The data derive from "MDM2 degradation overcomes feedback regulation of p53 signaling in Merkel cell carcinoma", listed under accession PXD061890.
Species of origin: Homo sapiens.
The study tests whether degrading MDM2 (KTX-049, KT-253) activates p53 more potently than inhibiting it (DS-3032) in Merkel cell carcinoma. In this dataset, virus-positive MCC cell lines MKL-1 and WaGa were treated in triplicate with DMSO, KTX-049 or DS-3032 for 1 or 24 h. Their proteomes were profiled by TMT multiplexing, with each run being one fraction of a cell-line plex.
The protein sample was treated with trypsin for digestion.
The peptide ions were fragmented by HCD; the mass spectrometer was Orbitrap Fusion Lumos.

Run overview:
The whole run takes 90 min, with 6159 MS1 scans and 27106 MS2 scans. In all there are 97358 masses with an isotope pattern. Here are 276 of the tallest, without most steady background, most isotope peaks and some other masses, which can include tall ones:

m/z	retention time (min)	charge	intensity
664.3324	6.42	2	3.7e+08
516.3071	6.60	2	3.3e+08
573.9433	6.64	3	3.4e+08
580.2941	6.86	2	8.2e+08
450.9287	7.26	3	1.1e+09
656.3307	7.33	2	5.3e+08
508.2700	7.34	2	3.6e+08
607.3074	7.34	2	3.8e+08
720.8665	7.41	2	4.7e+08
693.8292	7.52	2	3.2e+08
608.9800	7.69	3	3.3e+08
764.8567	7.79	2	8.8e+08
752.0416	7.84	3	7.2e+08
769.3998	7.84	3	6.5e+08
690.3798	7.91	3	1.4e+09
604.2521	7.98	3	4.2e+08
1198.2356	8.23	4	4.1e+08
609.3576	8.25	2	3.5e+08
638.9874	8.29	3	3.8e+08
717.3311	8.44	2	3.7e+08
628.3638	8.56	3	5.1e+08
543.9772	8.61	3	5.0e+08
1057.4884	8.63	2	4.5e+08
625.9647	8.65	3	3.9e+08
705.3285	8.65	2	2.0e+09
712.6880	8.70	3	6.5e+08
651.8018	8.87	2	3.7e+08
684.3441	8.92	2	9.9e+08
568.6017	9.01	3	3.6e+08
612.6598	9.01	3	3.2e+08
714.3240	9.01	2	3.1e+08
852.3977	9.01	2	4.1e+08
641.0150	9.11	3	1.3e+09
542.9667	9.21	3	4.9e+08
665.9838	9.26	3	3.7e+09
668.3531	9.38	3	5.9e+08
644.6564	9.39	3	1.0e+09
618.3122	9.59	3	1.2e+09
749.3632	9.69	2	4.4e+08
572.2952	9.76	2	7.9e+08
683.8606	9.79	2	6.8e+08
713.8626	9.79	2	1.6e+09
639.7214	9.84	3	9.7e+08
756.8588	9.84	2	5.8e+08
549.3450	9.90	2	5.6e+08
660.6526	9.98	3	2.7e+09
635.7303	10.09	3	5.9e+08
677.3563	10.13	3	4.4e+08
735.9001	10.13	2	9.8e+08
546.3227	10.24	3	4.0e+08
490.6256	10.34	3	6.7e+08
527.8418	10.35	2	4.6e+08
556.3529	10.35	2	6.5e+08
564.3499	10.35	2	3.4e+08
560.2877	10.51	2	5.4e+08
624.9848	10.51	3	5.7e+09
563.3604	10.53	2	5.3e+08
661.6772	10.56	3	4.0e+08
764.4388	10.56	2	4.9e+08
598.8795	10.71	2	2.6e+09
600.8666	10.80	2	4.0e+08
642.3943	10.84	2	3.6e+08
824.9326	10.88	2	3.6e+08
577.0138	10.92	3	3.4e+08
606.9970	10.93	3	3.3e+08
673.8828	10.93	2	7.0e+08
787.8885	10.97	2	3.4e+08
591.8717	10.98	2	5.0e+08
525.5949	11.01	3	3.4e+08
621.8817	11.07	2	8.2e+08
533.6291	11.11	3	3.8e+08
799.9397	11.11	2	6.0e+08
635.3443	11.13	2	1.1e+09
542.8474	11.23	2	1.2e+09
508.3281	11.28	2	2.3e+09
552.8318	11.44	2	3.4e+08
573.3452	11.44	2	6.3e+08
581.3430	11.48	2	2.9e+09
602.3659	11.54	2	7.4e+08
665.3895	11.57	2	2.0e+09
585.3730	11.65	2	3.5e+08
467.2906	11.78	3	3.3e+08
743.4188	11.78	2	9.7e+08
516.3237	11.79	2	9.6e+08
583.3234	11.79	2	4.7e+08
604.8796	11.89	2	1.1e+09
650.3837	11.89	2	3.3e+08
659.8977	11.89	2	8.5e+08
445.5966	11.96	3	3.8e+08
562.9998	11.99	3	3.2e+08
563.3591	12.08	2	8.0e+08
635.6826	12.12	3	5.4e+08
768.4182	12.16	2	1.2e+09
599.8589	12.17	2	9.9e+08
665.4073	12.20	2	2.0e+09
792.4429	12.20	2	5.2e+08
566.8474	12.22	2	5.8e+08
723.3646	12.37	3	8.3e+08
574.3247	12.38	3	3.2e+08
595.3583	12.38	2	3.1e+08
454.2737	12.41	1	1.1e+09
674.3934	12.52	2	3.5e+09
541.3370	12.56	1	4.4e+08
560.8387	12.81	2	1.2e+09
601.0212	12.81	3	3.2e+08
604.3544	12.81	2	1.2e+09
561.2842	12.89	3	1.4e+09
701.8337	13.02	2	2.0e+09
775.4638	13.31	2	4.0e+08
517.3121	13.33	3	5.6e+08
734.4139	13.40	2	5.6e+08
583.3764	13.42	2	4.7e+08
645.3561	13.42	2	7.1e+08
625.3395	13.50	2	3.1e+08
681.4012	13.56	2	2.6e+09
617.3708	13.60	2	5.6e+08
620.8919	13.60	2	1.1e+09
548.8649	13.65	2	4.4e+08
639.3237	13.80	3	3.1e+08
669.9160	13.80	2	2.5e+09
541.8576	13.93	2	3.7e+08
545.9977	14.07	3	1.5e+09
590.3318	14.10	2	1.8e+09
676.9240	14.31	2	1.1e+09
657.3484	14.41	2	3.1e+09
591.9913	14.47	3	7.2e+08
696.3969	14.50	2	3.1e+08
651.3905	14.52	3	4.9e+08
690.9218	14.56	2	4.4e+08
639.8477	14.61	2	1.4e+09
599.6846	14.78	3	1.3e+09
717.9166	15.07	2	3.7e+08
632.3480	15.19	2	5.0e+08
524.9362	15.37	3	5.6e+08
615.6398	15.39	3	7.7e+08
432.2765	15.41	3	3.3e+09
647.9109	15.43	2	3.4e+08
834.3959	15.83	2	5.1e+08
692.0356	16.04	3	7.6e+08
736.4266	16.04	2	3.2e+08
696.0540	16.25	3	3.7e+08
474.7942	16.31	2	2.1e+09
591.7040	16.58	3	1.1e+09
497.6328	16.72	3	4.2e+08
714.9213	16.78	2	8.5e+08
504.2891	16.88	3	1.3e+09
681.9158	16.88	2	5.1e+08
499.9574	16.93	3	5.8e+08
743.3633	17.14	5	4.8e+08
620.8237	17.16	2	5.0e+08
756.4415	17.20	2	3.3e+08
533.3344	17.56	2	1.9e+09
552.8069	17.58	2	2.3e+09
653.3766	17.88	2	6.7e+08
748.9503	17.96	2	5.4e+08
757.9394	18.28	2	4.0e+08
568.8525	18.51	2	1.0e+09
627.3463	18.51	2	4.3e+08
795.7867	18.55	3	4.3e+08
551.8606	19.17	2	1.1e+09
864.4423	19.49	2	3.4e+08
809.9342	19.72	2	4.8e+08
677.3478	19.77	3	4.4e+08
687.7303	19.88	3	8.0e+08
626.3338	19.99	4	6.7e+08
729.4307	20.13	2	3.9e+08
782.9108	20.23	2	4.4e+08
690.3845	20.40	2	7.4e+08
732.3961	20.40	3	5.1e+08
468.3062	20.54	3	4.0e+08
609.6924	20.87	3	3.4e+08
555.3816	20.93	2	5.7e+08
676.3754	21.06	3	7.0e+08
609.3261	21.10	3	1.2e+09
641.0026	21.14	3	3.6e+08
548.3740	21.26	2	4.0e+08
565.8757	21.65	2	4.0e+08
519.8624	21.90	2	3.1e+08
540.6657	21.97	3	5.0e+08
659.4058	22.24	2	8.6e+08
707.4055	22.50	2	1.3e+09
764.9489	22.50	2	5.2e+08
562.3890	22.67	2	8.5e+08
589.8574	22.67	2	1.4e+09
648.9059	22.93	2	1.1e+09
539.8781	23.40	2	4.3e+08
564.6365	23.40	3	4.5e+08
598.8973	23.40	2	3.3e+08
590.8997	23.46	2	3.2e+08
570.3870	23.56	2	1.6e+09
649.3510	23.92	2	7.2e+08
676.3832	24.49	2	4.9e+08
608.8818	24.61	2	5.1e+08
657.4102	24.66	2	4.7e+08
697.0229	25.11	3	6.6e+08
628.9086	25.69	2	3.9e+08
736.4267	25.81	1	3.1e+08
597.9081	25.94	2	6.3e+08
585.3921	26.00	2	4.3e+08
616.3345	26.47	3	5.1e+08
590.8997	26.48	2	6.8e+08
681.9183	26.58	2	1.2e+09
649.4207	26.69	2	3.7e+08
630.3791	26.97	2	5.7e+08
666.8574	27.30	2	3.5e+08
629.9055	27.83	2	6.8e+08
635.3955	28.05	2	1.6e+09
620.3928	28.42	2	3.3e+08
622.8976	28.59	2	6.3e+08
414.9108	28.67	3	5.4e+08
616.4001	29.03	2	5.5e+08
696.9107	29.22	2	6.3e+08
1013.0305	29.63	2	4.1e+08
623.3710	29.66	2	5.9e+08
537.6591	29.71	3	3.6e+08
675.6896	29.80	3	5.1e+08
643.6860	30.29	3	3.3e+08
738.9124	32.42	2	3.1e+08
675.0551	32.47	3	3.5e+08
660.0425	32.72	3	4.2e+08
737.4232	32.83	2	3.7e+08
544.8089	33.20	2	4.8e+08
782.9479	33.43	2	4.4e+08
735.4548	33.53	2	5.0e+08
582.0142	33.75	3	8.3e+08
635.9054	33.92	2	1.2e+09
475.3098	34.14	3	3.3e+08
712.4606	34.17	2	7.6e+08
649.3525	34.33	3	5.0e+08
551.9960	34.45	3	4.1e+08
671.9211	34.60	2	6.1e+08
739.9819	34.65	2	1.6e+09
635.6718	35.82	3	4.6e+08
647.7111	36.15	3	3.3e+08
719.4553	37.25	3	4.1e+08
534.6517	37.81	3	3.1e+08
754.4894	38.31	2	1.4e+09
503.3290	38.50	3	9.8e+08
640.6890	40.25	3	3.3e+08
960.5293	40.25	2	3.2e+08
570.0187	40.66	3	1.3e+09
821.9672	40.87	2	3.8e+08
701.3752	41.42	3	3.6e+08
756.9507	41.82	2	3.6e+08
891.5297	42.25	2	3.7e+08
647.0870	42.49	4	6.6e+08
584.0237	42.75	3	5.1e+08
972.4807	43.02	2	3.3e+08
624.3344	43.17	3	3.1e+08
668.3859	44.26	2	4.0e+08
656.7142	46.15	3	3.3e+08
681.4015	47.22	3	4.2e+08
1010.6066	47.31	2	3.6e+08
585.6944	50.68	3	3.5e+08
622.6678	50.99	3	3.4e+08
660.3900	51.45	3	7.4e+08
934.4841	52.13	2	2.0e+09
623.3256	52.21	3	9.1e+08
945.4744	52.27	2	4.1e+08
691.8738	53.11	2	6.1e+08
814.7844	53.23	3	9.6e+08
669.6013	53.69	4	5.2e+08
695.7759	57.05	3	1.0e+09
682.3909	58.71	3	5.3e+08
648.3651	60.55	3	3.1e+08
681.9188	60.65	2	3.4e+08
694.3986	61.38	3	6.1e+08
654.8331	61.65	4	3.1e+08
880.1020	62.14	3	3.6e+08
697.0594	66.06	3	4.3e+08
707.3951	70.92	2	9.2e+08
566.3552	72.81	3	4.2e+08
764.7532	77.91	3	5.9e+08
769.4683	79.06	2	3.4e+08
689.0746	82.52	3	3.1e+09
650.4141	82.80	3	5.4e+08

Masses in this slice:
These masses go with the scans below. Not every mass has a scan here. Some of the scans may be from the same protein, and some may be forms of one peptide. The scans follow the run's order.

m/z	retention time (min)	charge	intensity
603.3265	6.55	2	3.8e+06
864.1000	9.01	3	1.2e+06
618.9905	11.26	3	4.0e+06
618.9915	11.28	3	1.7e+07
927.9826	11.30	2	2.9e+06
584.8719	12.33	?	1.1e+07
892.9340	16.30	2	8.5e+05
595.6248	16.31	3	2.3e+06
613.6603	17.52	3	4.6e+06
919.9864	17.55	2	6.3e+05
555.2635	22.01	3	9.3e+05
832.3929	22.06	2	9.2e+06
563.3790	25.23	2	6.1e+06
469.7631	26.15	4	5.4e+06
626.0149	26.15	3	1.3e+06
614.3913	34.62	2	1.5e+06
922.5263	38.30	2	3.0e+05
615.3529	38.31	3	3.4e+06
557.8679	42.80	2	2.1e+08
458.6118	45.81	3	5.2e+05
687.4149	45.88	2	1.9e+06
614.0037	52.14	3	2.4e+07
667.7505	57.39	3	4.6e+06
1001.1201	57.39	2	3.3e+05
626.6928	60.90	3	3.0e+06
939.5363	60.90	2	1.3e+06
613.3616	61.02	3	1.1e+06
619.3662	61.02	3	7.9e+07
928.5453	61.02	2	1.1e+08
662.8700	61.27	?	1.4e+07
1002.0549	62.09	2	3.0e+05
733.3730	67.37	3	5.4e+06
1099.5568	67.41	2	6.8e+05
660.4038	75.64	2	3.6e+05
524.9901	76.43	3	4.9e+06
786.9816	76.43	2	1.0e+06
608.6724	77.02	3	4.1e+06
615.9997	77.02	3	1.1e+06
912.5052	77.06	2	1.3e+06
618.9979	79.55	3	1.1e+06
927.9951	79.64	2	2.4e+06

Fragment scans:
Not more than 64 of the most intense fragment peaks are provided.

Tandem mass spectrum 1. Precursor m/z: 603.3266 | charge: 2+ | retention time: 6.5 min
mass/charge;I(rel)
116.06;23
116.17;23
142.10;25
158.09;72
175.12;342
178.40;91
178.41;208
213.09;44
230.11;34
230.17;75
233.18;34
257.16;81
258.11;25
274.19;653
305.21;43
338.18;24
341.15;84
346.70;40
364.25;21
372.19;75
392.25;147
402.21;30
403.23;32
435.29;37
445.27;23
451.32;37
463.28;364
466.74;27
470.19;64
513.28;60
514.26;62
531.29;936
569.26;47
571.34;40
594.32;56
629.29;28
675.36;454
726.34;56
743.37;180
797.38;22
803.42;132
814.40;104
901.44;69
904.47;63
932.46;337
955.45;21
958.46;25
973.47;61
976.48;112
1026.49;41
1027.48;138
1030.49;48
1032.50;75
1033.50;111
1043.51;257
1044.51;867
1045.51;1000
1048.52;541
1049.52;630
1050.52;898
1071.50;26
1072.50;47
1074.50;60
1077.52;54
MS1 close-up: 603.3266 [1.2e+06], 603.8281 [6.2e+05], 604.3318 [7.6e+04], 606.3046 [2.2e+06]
Identified fragments:
mz,ion
158.09,y1-NH3
175.12,y1
213.09,int PD
230.11,int QE-CO
257.16,y2-NH3
258.11,int QE
274.19,y2
305.21,cleaved tag
341.15,int PDQ
364.25,a1
372.19,y6^2+
392.25,b1
403.23,y3
435.29,a2
445.27,b2-H2O
463.28,b2
470.19,int PDQE
513.28,y4-H2O
514.26,y4-NH3
531.29,y4
569.26,int PDQEV
594.32,precursor-H2O^2+
629.29,y5-NH3
675.36,b4
726.34,y6-NH3
743.37,y6
797.38,y7-NH3
803.42,b5
814.40,y7
904.47,a6
932.46,b6
Hits:
1) [+304.2071]-SAPDQEVR	0.99

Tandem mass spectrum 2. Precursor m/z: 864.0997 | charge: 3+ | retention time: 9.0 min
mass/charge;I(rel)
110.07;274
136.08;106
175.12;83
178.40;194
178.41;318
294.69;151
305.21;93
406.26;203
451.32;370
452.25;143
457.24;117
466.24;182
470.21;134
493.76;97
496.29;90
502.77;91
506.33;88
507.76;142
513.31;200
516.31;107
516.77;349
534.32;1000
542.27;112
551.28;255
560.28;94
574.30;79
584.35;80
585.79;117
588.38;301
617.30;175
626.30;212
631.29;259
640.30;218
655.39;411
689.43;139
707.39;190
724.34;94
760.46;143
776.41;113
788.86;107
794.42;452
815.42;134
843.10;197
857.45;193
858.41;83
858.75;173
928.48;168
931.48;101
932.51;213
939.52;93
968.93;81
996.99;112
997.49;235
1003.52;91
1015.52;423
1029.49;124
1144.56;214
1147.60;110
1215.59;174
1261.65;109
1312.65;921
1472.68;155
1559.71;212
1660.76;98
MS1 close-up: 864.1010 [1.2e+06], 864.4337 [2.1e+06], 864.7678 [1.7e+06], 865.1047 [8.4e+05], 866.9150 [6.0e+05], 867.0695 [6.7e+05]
Identified fragments:
mz,ion
110.07,Imm-H
136.08,Imm-Y
294.69,y2^2+
305.21,cleaved tag
406.26,b1
451.32,y1
470.21,int QPPM[+15.9949]
506.33,a2
516.31,b2-H2O
534.32,b2
574.30,y8^2+
588.38,y2
689.43,y3
760.46,y4
857.45,b5-H2O
858.41,y12^2+
932.51,y6
939.52,b6-CH4SO
1003.52,b6
1147.60,y8
1261.65,y9
Hits:
1) [+304.2071]-TQPPM[+15.9949]QYYNSQGDATHK[+304.2071]	0.99

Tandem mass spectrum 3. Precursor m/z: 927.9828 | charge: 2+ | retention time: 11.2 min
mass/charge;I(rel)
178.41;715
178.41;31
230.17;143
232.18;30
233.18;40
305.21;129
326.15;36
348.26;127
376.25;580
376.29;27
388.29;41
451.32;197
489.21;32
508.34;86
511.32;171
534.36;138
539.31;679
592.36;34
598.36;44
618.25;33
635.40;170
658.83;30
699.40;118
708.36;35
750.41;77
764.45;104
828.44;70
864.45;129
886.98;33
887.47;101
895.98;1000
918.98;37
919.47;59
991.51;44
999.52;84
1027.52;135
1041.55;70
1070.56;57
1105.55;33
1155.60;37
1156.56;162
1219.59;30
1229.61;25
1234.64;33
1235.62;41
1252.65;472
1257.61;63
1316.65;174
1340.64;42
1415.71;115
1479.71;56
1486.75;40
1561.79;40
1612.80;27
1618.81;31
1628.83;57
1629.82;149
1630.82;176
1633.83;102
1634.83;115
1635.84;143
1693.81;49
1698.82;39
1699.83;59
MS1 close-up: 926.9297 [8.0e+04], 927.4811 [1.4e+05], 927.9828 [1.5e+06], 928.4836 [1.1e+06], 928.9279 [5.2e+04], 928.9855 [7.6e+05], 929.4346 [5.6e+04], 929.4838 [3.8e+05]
Identified fragments:
mz,ion
305.21,cleaved tag
326.15,int PNN
348.26,a1
376.25,b1
451.32,y1
489.21,int YPNN
511.32,a2
534.36,y2-CH4SO
539.31,b2
598.36,y2
618.25,int PNNYE
635.40,y3-CH4SO
658.83,y8^2+
699.40,y3
750.41,b4
764.45,y4-CH4SO
828.44,y4
864.45,b5
895.98,precursor-CH4SO^2+
918.98,precursor-H2O^2+
919.47,precursor-NH3^2+
991.51,y5
999.52,a6
1027.52,b6
1041.55,y6-CH4SO
1105.55,y6
1155.60,y7-CH4SO
1156.56,b7
1219.59,y7
1229.61,a8
1252.65,y8-CH4SO
1257.61,b8
1316.65,y8
1340.64,b9-CH4SO
1415.71,y9-CH4SO
1479.71,y9
Hits:
1) [+304.2071]-AYPNNYETM[+15.9949]K[+304.2071]	0.99

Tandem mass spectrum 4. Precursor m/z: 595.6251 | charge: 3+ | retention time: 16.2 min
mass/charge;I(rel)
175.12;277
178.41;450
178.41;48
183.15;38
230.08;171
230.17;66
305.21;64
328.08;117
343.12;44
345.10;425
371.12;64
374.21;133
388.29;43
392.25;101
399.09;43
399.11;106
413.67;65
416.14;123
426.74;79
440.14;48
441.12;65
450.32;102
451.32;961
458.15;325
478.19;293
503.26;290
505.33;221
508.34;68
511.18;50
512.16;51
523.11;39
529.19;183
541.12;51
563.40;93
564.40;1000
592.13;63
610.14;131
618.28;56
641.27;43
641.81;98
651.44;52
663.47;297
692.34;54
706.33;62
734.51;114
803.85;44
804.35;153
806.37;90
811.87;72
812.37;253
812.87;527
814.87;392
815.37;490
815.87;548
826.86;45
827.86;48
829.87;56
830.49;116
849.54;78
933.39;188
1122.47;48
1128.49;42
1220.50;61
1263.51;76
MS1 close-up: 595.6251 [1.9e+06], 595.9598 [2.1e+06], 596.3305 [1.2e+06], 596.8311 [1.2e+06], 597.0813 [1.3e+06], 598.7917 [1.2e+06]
Identified fragments:
mz,ion
175.12,y1
305.21,cleaved tag
374.21,y3
392.25,b1
478.19,y8^2+
503.26,y4
505.33,b2
618.28,y5
804.35,y7
830.49,b5
1263.51,y11-NH3
Hits:
1) [+304.2071]-SIPLDEGEDEAQR, carrying a sodium ion in place of a proton (+21.982 Da) at an undetermined site	0.90

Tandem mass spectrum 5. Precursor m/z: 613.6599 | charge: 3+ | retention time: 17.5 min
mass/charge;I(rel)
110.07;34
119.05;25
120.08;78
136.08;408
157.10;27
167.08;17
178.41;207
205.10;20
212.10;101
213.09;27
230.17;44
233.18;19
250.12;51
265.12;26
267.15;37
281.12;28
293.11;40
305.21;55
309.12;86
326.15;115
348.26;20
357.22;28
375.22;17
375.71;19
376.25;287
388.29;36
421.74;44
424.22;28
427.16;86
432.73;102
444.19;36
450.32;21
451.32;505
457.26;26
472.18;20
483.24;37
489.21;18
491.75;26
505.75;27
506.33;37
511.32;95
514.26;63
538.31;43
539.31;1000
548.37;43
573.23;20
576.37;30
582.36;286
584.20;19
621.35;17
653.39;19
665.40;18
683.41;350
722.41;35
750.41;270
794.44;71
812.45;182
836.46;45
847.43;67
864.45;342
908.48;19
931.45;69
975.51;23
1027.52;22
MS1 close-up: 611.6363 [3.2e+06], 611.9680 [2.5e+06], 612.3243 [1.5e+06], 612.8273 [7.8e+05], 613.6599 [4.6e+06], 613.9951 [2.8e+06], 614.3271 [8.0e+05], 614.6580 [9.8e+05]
Compared with scan 3, the neutral mass is about 15.99 Da lighter. Recurring here: that scan's b1, b2, b4, b5, b6 and y1. Moved by the same mass: that scan's y2 to 582.36, y3 to 683.41, y4 to 812.45, y5 to 975.51.
Identified fragments:
mz,ion
136.08,Imm-Y
212.10,int PN
265.12,int YE-CO
293.11,int YE
305.21,cleaved tag
326.15,int PNN
348.26,a1
376.25,b1
451.32,y1
489.21,int YPNN
511.32,a2
539.31,b2
582.36,y2
665.40,y3-H2O
683.41,y3
750.41,b4
794.44,y4-H2O
812.45,y4
836.46,a5
847.43,b5-NH3
864.45,b5
975.51,y5
1027.52,b6
Hits:
1) [+304.2071]-AYPNNYETMK[+304.2071]	0.99

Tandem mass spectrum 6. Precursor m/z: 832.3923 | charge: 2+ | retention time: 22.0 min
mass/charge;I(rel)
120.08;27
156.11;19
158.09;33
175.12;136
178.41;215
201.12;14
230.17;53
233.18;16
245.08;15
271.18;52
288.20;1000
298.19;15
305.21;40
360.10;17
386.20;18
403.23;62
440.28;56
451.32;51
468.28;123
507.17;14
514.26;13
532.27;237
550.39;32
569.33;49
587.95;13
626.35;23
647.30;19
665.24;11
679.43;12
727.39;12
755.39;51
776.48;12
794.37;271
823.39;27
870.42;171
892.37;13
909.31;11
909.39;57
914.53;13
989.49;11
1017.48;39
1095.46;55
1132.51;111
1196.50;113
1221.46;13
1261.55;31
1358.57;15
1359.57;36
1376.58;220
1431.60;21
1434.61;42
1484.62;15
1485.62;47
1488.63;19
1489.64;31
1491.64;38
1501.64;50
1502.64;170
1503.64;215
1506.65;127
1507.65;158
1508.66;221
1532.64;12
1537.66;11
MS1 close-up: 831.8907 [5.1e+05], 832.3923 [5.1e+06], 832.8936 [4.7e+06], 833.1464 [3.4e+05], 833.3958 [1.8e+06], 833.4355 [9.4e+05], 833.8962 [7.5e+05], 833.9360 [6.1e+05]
Identified fragments:
mz,ion
120.08,Imm-F
158.09,y1-NH3
175.12,y1
245.08,int ED
271.18,y2-NH3
288.20,y2
305.21,cleaved tag
360.10,int DED
386.20,y3-NH3
403.23,y3
440.28,a1
468.28,b1
507.17,int EDFD
514.26,y4-H2O
532.27,y4
569.33,b2
626.35,b3
647.30,y5
727.39,a4
755.39,b4
794.37,y6
823.39,precursor-H2O^2+
870.42,b5
892.37,y7-NH3
909.39,y7
989.49,a6
1017.48,b6
1095.46,y9
1132.51,b7
1196.50,y10
1261.55,b8
1358.57,b9-H2O
1376.58,b9
Hits:
1) [+304.2071]-YTGEDFDEDLR	0.99

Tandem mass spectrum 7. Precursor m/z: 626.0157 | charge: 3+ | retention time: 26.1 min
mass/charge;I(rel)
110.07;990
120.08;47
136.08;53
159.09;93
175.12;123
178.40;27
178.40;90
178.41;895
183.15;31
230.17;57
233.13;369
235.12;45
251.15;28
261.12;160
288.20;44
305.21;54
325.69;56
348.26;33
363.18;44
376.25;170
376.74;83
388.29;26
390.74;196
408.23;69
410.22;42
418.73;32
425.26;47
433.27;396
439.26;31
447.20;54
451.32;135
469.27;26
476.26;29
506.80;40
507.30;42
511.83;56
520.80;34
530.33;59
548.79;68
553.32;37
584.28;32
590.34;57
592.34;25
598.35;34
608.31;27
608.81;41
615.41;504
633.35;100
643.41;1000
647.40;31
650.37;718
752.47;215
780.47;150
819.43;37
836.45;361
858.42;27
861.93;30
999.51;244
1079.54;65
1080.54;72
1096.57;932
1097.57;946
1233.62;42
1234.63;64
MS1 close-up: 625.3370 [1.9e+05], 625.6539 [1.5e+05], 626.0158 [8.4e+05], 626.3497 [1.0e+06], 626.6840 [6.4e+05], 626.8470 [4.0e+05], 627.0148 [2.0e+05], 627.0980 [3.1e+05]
Identified fragments:
mz,ion
110.07,Imm-H
136.08,Imm-Y
159.09,Imm-W
175.12,y1
233.13,int PY-CO
235.12,int HP
251.15,int LH
261.12,int PY
288.20,y2
305.21,cleaved tag
325.69,y5^2+
348.26,a1
363.18,int PQH
376.25,b1
390.74,b5^2+
408.23,y3-NH3
410.22,y6-NH3^2+
418.73,y6^2+
425.26,y3
433.27,b2
439.26,b6^2+
447.20,int PYW
476.26,int PQHL
520.80,b7^2+
530.33,b3
548.79,y8^2+
553.32,y4
615.41,a4
633.35,y5-NH3
643.41,b4
650.37,y5
752.47,a5
780.47,b5
819.43,y6-NH3
836.45,y6
999.51,y7
1079.54,y8-NH3
1080.54,y8-NH3 iso1
1096.57,y8
1097.57,y8 iso1
1233.62,y9
1234.63,y9 iso1
Hits:
1) [+304.2071]-AGPLHPYWPQHLR	0.99

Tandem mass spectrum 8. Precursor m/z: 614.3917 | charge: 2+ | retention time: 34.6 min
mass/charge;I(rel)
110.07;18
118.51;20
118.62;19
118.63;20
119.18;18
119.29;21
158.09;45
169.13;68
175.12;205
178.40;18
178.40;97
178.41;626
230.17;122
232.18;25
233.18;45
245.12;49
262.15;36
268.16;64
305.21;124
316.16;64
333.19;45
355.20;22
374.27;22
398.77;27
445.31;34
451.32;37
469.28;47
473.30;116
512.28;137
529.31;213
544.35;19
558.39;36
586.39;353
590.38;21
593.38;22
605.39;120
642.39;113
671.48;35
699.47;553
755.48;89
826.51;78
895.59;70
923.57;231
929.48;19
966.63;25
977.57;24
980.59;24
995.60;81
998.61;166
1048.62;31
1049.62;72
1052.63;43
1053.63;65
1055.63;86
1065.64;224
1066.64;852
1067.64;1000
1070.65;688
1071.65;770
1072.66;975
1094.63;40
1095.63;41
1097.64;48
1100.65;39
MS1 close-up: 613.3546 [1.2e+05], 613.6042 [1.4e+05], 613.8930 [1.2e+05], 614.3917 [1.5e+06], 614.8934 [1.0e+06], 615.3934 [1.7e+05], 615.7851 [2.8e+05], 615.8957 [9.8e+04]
Identified fragments:
mz,ion
158.09,y1-NH3
175.12,y1
245.12,y2-NH3
262.15,y2
268.16,int PVA
305.21,cleaved tag
316.16,y3-NH3
333.19,y3
355.20,int PVAS
374.27,a1
445.31,a2
473.30,b2
512.28,y5-NH3
529.31,y5
558.39,a3
586.39,b3
605.39,precursor-H2O^2+
642.39,y6
671.48,a4
699.47,b4
755.48,y7
826.51,y8
895.59,b6
966.63,b7
Hits:
1) [+304.2071]-PALLPVASR	0.99

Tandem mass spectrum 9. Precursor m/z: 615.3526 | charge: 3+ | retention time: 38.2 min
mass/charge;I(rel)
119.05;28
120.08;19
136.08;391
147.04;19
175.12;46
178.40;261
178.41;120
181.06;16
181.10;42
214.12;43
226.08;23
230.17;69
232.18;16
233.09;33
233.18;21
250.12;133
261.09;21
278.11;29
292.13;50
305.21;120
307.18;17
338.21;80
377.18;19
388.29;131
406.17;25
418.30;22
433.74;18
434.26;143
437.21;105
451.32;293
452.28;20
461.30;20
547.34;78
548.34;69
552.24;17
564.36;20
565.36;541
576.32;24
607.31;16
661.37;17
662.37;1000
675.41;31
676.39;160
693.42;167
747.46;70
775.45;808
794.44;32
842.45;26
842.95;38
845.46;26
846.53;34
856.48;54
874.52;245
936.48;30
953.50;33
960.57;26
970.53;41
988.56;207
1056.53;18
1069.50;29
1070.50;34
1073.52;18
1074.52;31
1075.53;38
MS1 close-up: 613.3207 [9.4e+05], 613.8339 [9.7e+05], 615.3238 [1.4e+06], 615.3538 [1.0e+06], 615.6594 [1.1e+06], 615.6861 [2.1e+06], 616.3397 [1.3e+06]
Identified fragments:
mz,ion
136.08,Imm-Y
214.12,int VN
250.12,int NY-CO
278.11,int NY
292.13,int YQ
305.21,cleaved tag
377.18,int VNY
406.17,int NYQ
434.26,b1
451.32,y1
547.34,b2
548.34,y2-NH3
565.36,y2
662.37,b3
675.41,y3-H2O
676.39,y3-NH3
693.42,y3
747.46,a4
775.45,b4
846.53,a5
856.48,y4
874.52,b5
953.50,y5-NH3
960.57,a6
970.53,y5
988.56,b6
Hits:
1) [+304.2071]-ELDLVNYQNK[+304.2071]	0.99

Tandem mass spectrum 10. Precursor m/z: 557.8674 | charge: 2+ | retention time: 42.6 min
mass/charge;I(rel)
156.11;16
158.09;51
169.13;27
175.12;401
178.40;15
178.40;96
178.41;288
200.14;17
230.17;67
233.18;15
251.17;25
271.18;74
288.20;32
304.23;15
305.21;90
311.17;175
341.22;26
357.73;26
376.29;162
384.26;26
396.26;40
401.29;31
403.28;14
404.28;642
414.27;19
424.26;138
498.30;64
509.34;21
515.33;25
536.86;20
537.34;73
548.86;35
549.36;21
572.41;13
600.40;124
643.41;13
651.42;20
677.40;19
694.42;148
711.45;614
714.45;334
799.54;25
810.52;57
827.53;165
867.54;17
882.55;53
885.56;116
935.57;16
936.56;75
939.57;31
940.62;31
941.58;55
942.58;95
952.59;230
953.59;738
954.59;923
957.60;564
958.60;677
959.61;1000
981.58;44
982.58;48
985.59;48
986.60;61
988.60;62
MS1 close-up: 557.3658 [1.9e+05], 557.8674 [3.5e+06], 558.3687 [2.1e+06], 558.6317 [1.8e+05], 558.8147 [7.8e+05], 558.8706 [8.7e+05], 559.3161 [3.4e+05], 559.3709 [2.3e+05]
Identified fragments:
mz,ion
158.09,y1-NH3
175.12,y1
271.18,y2-NH3
288.20,y2
305.21,cleaved tag
311.17,int PVN
341.22,int NLL
376.29,a1
384.26,y3-NH3
401.29,y3
404.28,b1
424.26,int PVNL
498.30,y4-NH3
515.33,y4
537.34,int PVNLL
548.86,precursor-H2O^2+
549.36,precursor-NH3^2+
572.41,a3
600.40,b3
694.42,y6-NH3
711.45,y6
714.45,b4
799.54,a5
827.53,b5
940.62,b6
Hits:
1) [+304.2071]-VPVNLLR	0.99

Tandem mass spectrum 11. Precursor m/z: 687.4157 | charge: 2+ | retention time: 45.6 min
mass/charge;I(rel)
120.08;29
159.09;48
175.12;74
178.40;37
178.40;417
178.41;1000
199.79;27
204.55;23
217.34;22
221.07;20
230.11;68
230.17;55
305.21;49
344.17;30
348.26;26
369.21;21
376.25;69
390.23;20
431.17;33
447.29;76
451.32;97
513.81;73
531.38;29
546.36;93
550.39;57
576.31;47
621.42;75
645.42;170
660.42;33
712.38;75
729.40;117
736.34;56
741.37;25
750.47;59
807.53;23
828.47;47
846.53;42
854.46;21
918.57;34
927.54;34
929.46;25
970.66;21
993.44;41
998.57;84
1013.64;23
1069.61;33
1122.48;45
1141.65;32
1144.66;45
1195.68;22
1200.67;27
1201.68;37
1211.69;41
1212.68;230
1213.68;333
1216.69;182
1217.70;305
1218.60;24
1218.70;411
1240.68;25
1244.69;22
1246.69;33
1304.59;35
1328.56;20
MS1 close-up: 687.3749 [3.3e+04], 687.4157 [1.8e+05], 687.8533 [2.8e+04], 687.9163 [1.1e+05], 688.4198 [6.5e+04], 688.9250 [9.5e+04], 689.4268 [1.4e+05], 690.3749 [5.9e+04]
Identified fragments:
mz,ion
159.09,Imm-W
175.12,y1
305.21,cleaved tag
344.17,y2-NH3
348.26,a1
376.25,b1
447.29,b2
546.36,b3
645.42,b4
712.38,y6-NH3
729.40,y6
828.47,y7
927.54,y8
998.57,y9
1013.64,b8
Hits:
1) [+304.2071]-AAVVPLGTWR	0.99

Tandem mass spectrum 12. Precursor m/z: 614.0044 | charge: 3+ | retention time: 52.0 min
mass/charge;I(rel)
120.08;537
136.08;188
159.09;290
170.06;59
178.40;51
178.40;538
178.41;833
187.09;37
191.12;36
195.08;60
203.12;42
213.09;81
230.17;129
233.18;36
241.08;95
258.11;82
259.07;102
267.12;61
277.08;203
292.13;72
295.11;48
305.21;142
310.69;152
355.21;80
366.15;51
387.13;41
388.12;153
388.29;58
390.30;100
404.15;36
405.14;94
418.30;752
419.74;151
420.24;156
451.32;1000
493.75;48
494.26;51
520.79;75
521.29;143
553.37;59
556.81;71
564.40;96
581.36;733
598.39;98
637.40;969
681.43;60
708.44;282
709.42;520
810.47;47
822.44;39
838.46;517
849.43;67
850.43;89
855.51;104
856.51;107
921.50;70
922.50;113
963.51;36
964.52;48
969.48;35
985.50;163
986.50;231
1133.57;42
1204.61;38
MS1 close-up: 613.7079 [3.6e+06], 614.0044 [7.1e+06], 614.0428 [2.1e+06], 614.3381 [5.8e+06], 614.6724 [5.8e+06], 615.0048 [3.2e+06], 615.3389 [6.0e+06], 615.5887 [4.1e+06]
Identified fragments:
mz,ion
120.08,Imm-F
136.08,Imm-Y
159.09,Imm-W
258.11,int QE
259.07,int EM[+15.9949]-H2O
267.12,int M[+15.9949]F-CO
277.08,int EM[+15.9949]
292.13,int YQ
295.11,int M[+15.9949]F
305.21,cleaved tag
310.69,y2-NH3^2+
366.15,int M[+15.9949]FA
387.13,int QEM[+15.9949]-H2O
390.30,a1
405.14,int QEM[+15.9949]
418.30,b1
451.32,y1
553.37,a2
581.36,b2
637.40,y2
681.43,a3
708.44,y3
709.42,b3
810.47,a4
838.46,b4
855.51,y4
856.51,y4 iso1
921.50,b5-CH4SO
985.50,b5
Hits:
1) [+304.2071]-LYQEM[+15.9949]FAWK[+304.2071]	0.99

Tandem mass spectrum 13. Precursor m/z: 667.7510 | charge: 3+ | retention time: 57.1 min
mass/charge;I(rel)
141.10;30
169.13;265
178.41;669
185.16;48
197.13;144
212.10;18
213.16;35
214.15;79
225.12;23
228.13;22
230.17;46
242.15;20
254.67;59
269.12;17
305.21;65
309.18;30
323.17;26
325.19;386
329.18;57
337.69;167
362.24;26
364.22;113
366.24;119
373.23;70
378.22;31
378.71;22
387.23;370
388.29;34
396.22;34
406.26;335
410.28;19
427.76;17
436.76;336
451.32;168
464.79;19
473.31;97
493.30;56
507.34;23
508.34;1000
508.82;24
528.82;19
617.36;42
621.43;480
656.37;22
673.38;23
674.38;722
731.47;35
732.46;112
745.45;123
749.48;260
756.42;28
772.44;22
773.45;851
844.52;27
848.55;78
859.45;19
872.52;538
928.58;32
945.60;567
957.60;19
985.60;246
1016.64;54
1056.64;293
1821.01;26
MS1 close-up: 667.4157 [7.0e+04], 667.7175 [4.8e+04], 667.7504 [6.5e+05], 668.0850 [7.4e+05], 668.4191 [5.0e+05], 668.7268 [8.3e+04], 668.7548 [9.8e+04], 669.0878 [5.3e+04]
Identified fragments:
mz,ion
169.13,int PV-CO
185.16,int VL-CO
197.13,int PV
212.10,int PN
213.16,int VL
214.15,int QL-CO
228.13,int VQ
242.15,int QL
254.67,y2^2+
269.12,int PNG
305.21,cleaved tag
325.19,int PVQ
396.22,int APVQ
406.26,b1
451.32,y1
464.79,y6-NH3^2+
473.31,y6^2+
508.34,y2
508.82,y7^2+
617.36,b3
621.43,y3
656.37,b4-H2O
674.38,b4
731.47,y4-H2O
732.46,y4-NH3
745.45,a5
749.48,y4
756.42,b5-NH3
773.45,b5
844.52,a6
848.55,y5
872.52,b6
928.58,y6-NH3
945.60,y6
957.60,a7
985.60,b7
1016.64,y7
1056.64,b8
Hits:
1) [+304.2071]-TPNGVVLAPVQLGK[+304.2071]	0.99

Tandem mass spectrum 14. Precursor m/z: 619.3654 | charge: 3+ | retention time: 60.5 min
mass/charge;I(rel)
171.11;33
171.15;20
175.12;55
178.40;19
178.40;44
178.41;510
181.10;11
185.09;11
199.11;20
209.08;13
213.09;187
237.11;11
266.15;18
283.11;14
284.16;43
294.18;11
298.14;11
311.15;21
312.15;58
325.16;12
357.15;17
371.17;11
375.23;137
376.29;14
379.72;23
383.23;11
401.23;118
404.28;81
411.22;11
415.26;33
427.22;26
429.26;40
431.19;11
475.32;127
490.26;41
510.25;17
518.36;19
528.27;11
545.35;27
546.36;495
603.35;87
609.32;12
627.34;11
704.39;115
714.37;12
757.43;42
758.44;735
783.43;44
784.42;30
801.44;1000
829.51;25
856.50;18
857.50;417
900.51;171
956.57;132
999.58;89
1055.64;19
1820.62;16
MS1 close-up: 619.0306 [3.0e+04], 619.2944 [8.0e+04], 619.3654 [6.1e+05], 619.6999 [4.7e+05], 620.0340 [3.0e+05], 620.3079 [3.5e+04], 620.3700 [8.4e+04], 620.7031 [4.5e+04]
Identified fragments:
mz,ion
171.11,int PT-CO
175.12,y1
181.10,int PT-H2O
185.09,int PD-CO
199.11,int PT
213.09,int PD
312.15,int PDV
375.23,y3
376.29,a1
401.23,y7^2+
404.28,b1
411.22,int PDVV
427.22,int PTLD
475.32,b2
490.26,y4
518.36,a3
528.27,int PTLDT
546.36,b3
603.35,y5
627.34,int PTLDTV
704.39,y6
758.44,b5
783.43,y7-H2O
784.42,y7-NH3
801.44,y7
829.51,a6
857.50,b6
900.51,y8
956.57,b7
999.58,y9
1055.64,b8
Hits:
1) [+304.2071]-VAAPDVVVPTLDTVR	0.99

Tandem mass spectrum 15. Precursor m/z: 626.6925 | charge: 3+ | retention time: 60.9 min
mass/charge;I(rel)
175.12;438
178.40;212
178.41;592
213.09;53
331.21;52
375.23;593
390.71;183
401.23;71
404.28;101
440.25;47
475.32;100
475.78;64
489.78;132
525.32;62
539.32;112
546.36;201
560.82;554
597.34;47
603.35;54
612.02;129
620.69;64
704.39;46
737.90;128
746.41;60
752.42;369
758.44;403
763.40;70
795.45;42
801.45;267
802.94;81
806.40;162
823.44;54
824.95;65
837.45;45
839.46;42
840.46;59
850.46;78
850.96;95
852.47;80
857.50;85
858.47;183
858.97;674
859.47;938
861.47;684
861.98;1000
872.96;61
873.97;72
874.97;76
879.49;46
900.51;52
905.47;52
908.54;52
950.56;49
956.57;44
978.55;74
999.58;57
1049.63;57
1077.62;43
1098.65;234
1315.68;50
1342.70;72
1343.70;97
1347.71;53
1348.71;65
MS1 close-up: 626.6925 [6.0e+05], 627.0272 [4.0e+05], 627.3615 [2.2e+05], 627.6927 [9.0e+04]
Compared with scan 14, the neutral mass is about 21.98 Da heavier. The peaks in common include that scan's y1, y3, y5, y6, y7, y7^2+, y8 and y9. Moved by the same mass: that scan's b6 to 879.49, b7 to 978.55, b8 to 1077.62.
Identified fragments:
mz,ion
175.12,y1
375.23,y3
401.23,y7^2+
404.28,b1
475.32,b2
546.36,b3
603.35,y5
620.69,precursor-H2O^3+
704.39,y6
737.90,y14^2+
801.45,y7
861.47,b6-H2O
879.49,b6
900.51,y8
950.56,a7
978.55,b7
999.58,y9
1049.63,a8
1077.62,b8
1098.65,y10
1315.68,y12-NH3
Hits:
1) [+304.2071]-VAAPDVVVPTLDTVR with a sodium ion in place of a proton (+21.982 Da) (unlocalised)	0.90

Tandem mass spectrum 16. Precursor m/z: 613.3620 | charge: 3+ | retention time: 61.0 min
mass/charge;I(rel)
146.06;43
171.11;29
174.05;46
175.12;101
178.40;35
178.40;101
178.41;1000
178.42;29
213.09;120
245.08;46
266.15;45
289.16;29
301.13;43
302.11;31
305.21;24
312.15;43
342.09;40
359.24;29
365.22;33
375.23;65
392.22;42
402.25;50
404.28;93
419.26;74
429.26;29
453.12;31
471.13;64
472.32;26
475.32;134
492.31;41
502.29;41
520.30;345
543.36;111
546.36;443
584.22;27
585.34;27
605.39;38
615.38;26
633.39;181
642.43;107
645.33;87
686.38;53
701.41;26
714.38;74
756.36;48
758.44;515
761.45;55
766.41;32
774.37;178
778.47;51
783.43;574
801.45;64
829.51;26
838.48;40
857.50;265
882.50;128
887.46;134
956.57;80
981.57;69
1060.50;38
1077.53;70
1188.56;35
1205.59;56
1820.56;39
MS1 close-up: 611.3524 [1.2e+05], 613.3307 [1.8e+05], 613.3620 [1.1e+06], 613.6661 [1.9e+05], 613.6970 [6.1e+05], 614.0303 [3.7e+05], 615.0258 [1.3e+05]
Compared with scan 14, the neutral mass is about 18.01 Da lighter. Shared peaks include that scan's b1, b2, b3, b5, b6, b7, y1 and y3. Moved by the same mass, divided by the ion's charge: scan 14's y5 to 585.34, y6 to 686.38, y7 to 783.43, y7^2+ to 392.22, y8 to 882.50.
Identified fragments:
mz,ion
175.12,y1
305.21,cleaved tag
312.15,int PDV
375.23,y3
392.22,y7^2+
404.28,b1
475.32,b2
546.36,b3
585.34,y5
686.38,y6
758.44,b5
766.41,y7-NH3
783.43,y7
829.51,a6
857.50,b6
882.50,y8
956.57,b7
981.57,y9
Hits:
1) [+304.2071]-VAAPDVVVPTLD[-18.0106]TVR	0.65
2) [+304.2071]-VAAPDVVVPT[-18.0106]LDTVR	0.20
The site of the modification is ambiguous.

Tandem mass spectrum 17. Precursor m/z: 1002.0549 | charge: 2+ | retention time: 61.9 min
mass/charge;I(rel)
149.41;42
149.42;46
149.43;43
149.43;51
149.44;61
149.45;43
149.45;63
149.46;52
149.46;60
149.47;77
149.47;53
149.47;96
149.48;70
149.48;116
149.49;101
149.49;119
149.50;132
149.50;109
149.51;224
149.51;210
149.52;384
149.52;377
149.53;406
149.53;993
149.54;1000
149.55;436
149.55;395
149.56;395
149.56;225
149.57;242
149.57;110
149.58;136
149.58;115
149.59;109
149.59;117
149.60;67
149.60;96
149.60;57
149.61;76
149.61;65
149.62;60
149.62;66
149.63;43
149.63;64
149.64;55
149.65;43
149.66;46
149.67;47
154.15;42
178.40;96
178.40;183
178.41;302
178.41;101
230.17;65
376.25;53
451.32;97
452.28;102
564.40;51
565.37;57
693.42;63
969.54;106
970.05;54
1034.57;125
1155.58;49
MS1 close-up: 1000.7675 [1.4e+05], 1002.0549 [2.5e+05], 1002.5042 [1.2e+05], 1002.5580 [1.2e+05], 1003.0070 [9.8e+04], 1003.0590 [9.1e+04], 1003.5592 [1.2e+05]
Identified fragments:
mz,ion
451.32,y1
452.28,b1
564.40,y2
565.37,b2
693.42,b3
969.54,b5
1034.57,y6
Hits:
1) [+304.2071]-FIQFEPEEDIK[+304.2071]	0.90

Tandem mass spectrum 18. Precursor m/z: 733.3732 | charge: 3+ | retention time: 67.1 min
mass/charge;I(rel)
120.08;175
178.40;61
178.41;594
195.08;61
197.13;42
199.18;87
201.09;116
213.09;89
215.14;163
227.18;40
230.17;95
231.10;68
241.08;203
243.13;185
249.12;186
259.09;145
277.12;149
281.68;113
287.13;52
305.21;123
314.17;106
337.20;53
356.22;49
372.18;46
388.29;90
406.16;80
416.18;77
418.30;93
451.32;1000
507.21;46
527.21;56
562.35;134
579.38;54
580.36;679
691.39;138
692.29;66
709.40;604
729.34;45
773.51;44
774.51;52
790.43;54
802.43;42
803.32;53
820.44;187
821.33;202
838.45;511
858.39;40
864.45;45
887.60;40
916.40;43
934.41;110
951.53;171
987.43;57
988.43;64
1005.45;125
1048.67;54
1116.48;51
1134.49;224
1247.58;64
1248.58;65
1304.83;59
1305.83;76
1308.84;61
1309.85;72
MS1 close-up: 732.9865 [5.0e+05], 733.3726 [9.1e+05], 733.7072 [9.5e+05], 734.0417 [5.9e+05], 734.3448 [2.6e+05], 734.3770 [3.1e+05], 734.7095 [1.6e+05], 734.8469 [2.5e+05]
Identified fragments:
mz,ion
120.08,Imm-F
199.18,int LL-CO
201.09,int AE
213.09,int ET-H2O
215.14,int EL-CO
227.18,int LL
231.10,int ET
241.08,int EE-H2O
243.13,int EL
249.12,a2
259.09,int EE
277.12,b2
281.68,y2-H2O^2+
287.13,int TGQ
305.21,cleaved tag
314.17,int ELA
356.22,int ELL
372.18,int LEE
406.16,b3
416.18,int ETGQ
451.32,y1
507.21,b4
562.35,y2-H2O
580.36,y2
691.39,y3-H2O
692.29,b6
709.40,y3
803.32,b7-H2O
820.44,y4-H2O
821.33,b7
838.45,y4
916.40,b8-H2O
934.41,b8
951.53,y5
987.43,b9-H2O
988.43,b9-H2O iso1
1005.45,b9
1116.48,b10-H2O
1134.49,b10
1247.58,b11
1248.58,b11 iso1
Hits:
1) FEETGQELAELLEEEK[+304.2071]	0.99

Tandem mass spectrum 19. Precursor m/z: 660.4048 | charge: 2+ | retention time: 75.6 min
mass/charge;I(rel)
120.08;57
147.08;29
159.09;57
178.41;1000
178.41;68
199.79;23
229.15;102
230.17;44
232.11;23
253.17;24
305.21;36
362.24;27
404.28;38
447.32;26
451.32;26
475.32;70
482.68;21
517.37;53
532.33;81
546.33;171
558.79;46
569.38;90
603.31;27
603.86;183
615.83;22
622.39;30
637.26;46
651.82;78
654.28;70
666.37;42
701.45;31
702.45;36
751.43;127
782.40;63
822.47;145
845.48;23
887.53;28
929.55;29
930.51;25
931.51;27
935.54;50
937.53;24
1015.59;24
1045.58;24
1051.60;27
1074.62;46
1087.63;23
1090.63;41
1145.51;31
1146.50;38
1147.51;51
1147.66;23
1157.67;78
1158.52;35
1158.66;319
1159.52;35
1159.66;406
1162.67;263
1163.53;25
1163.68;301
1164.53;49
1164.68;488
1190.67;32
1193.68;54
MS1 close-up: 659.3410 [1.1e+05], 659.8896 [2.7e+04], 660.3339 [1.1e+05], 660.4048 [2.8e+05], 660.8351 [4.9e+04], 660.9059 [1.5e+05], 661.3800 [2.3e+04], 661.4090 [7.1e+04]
Identified fragments:
mz,ion
120.08,Imm-F
229.15,y2
305.21,cleaved tag
362.24,b1
447.32,a2
475.32,b2
546.33,b7^2+
569.38,y5
622.39,b3
751.43,b4
822.47,b5
845.48,y7
935.54,b6
1074.62,b7-NH3
Hits:
1) [+304.2071]-GIFEALRPL	0.99

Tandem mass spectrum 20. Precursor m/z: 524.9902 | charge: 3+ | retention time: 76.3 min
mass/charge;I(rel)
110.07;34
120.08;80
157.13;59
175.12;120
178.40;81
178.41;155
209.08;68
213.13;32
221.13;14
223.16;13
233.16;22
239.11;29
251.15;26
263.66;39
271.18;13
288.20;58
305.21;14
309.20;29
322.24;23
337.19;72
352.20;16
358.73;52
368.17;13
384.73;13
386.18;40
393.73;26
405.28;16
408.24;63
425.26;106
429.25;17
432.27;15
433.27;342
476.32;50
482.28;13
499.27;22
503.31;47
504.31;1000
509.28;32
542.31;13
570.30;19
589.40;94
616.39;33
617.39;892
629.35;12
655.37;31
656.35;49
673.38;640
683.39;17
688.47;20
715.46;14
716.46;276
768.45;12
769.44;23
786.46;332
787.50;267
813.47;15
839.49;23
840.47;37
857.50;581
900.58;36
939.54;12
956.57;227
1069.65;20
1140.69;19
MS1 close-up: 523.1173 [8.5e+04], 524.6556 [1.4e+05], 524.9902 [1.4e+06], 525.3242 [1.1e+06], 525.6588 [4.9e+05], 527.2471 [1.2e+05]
Identified fragments:
mz,ion
110.07,Imm-H
120.08,Imm-F
175.12,y1
213.13,y3^2+
223.16,int HL-CO
239.11,int TH
251.15,int HL
263.66,y4^2+
271.18,y2-NH3
288.20,y2
305.21,cleaved tag
337.19,y5^2+
352.20,int THL
368.17,int FTH-H2O
384.73,y6-H2O^2+
386.18,int FTH
393.73,y6^2+
405.28,a1
408.24,y3-NH3
425.26,y3
429.25,y7^2+
433.27,b1
476.32,a2
499.27,int IFTH
504.31,b2
509.28,y4-NH3
589.40,a3
617.39,b3
655.37,y5-H2O
656.35,y5-NH3
673.38,y5
688.47,a4
716.46,b4
768.45,y6-H2O
769.44,y6-NH3
786.46,y6
787.50,b5
839.49,y7-H2O
840.47,y7-NH3
857.50,y7
900.58,b6
939.54,y8-NH3
956.57,y8
1069.65,y9
1140.69,y10
Hits:
1) [+304.2071]-QALVAIFTHLR	0.99

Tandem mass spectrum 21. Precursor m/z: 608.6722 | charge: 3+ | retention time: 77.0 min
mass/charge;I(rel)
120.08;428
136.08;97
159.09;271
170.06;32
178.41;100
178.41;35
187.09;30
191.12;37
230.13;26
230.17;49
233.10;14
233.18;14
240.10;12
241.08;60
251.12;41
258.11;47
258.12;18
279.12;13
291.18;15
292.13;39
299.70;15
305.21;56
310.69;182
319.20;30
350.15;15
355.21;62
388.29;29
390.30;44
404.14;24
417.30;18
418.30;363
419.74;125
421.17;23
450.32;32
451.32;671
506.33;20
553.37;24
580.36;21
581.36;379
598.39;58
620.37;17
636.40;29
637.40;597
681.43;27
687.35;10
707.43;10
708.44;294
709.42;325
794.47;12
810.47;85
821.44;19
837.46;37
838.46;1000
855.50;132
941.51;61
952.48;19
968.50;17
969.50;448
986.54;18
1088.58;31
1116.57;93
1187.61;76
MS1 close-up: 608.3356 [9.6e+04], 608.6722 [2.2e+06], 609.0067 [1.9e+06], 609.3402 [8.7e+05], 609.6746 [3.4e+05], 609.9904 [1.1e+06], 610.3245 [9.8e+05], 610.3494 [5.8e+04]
Against scan 12, this peptide measures about 16.00 Da lighter. Recurring here: scan 12's b1, b2, b3, b4, y1, y2, y3 and y4. Shifted by that mass: that scan's b5 to 969.50.
Identified fragments:
mz,ion
120.08,Imm-F
136.08,Imm-Y
159.09,Imm-W
230.13,int AW-CO
240.10,int QE-H2O
251.12,int MF-CO
258.11,int QE
258.12,int AW
279.12,int MF
292.13,int YQ
305.21,cleaved tag
310.69,y2-NH3^2+
319.20,y2^2+
350.15,int MFA
390.30,a1
418.30,b1
421.17,int YQE
451.32,y1
553.37,a2
581.36,b2
620.37,y2-NH3
637.40,y2
681.43,a3
708.44,y3
709.42,b3
810.47,a4
821.44,b4-NH3
838.46,b4
855.50,y4
941.51,a5
952.48,b5-NH3
969.50,b5
986.54,y5
1088.58,a6
1116.57,b6
1187.61,b7
Hits:
1) [+304.2071]-LYQEMFAWK[+304.2071]	0.99

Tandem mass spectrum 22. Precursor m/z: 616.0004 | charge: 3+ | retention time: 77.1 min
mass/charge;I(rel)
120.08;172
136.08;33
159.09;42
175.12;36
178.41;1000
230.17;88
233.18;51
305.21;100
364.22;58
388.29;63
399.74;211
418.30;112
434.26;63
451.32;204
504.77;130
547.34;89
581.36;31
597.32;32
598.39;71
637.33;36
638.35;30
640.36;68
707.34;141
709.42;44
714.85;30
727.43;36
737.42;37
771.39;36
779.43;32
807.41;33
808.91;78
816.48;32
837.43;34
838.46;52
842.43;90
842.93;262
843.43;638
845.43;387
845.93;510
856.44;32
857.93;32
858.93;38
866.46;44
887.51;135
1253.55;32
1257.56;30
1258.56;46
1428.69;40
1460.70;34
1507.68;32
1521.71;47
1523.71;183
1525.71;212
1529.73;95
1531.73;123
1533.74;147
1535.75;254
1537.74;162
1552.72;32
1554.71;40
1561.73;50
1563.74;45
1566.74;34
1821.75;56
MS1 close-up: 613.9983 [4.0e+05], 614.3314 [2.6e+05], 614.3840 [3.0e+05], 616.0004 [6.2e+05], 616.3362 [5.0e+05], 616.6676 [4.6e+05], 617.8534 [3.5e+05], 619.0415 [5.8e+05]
Identified fragments: no ion series assigned
Hits: unknown

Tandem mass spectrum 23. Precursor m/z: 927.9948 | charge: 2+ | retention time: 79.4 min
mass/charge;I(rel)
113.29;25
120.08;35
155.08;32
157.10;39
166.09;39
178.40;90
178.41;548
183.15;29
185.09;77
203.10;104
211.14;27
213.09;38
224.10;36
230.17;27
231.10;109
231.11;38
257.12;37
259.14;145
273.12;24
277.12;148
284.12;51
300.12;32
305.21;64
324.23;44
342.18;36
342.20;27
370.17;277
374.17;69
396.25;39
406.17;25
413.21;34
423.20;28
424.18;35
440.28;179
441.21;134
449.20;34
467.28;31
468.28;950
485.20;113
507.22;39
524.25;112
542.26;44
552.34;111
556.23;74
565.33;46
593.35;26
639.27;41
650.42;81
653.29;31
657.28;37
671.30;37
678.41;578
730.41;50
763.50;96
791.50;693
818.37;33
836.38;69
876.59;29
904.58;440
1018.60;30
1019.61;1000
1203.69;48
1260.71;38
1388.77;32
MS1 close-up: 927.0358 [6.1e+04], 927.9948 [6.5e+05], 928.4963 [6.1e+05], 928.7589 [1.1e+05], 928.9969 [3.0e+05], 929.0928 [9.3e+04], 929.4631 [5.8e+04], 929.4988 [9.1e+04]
Identified fragments:
mz,ion
120.08,Imm-F
157.10,int PS-CO
166.09,y1
183.15,int PL-CO
185.09,int PS
203.10,int TE-CO
211.14,int PL
213.09,int DP
231.10,int TE
257.12,int GQA
273.12,int SGQ
277.12,y2-H2O
300.12,int DPS
305.21,cleaved tag
324.23,int PLI
342.20,int IID
370.17,int PSGQ
440.28,a1
441.21,int PSGQA
449.20,y4-H2O
468.28,b1
542.26,int PSGQAT
552.34,int PLIID
565.33,b2
650.42,a3
678.41,b3
763.50,a4
791.50,b4
818.37,y8-H2O
836.38,y8
876.59,a5
904.58,b5
1019.61,b6
1203.69,b8
1260.71,b9
1388.77,b10
Hits:
1) [+304.2071]-YPLIIDPSGQATEF	0.99

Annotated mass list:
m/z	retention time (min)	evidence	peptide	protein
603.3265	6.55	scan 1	[+304.2071]-SAPDQEVR	ARL3
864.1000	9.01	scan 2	[+304.2071]-TQPPM[+15.9949]QYYNSQGDATHK[+304.2071]	PKP4
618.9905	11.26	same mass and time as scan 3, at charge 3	[+304.2071]-AYPNNYETM[+15.9949]K[+304.2071]	CTR9
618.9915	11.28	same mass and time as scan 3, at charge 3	[+304.2071]-AYPNNYETM[+15.9949]K[+304.2071]	CTR9
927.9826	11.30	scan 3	[+304.2071]-AYPNNYETM[+15.9949]K[+304.2071]	CTR9
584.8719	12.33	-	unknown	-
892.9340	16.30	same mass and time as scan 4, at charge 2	[+304.2071]-SIPLDEGEDEAQR plus a sodium ion in place of a proton (+21.982 Da), site not determined	DYNC1H1
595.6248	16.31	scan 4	[+304.2071]-SIPLDEGEDEAQR with a sodium ion in place of a proton (+21.982 Da); the site is not settled	DYNC1H1
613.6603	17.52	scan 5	[+304.2071]-AYPNNYETMK[+304.2071]	CTR9
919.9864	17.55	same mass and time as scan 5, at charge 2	[+304.2071]-AYPNNYETMK[+304.2071]	CTR9
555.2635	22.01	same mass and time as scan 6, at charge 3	[+304.2071]-YTGEDFDEDLR	DYNC1H1
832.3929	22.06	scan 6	[+304.2071]-YTGEDFDEDLR	DYNC1H1
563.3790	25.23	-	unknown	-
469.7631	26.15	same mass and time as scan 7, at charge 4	[+304.2071]-AGPLHPYWPQHLR	EBP
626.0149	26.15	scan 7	[+304.2071]-AGPLHPYWPQHLR	EBP
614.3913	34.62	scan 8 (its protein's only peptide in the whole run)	[+304.2071]-PALLPVASR	CUTA (rests on one peptide)
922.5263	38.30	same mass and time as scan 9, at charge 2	[+304.2071]-ELDLVNYQNK[+304.2071]	DYNC1H1
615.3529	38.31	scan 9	[+304.2071]-ELDLVNYQNK[+304.2071]	DYNC1H1
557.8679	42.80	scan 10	[+304.2071]-VPVNLLR	DYNC1H1
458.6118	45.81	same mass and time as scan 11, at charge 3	[+304.2071]-AAVVPLGTWR	EBP
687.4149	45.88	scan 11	[+304.2071]-AAVVPLGTWR	EBP
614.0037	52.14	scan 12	[+304.2071]-LYQEM[+15.9949]FAWK[+304.2071]	DYNC1H1
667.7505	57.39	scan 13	[+304.2071]-TPNGVVLAPVQLGK[+304.2071]	DYNC1H1
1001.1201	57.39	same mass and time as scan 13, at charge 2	[+304.2071]-TPNGVVLAPVQLGK[+304.2071]	DYNC1H1
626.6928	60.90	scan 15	[+304.2071]-VAAPDVVVPTLDTVR plus a sodium ion in place of a proton (+21.982 Da), site not determined	DYNC1H1
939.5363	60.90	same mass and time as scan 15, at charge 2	[+304.2071]-VAAPDVVVPTLDTVR plus a sodium ion in place of a proton (+21.982 Da), site not determined	DYNC1H1
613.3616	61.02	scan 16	[+304.2071]-VAAPDVVVPTLD[-18.0106]TVR (site uncertain)	DYNC1H1
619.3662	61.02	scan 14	[+304.2071]-VAAPDVVVPTLDTVR	DYNC1H1
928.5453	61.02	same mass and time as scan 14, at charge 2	[+304.2071]-VAAPDVVVPTLDTVR	DYNC1H1
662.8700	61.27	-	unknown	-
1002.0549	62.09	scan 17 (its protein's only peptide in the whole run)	[+304.2071]-FIQFEPEEDIK[+304.2071]	UFSP2 (rests on one peptide)
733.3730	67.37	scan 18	FEETGQELAELLEEEK[+304.2071]	ARL3
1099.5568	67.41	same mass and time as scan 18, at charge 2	FEETGQELAELLEEEK[+304.2071]	ARL3
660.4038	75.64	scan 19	[+304.2071]-GIFEALRPL	DYNC1H1
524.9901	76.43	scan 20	[+304.2071]-QALVAIFTHLR	DYNC1H1
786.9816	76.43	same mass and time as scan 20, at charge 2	[+304.2071]-QALVAIFTHLR	DYNC1H1
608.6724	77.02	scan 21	[+304.2071]-LYQEMFAWK[+304.2071]	DYNC1H1
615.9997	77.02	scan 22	unknown	-
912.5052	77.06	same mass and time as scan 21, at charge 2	[+304.2071]-LYQEMFAWK[+304.2071]	DYNC1H1
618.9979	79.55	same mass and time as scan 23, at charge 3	[+304.2071]-YPLIIDPSGQATEF	DYNC1H1
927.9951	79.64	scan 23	[+304.2071]-YPLIIDPSGQATEF	DYNC1H1

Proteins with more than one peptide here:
- Scans 1 and 18: 2 peptides of ADP-ribosylation factor-like protein 3 (ARL3, P36405). These scans cover residues 12-19 and 100-115 of its 182 residues.
- Scans 4, 6, 9, 10, 12, 13, 14, 15, 16, 19, 20, 21 and 23: 10 peptides of Cytoplasmic dynein 1 heavy chain 1 (DYNC1H1, Q14204). These scans cover residues 355-365, 982-990, 1474-1483, 2384-2396, 2562-2576, 2644-2657, 2805-2813, 2967-2977, 3586-3599 and 4134-4140 of its 4646 residues.
- Scans 7 and 11: 2 peptides of 3-beta-hydroxysteroid-Delta(8),Delta(7)-isomerase (EBP, Q15125). These scans cover residues 5-17 and 53-62 of its 230 residues.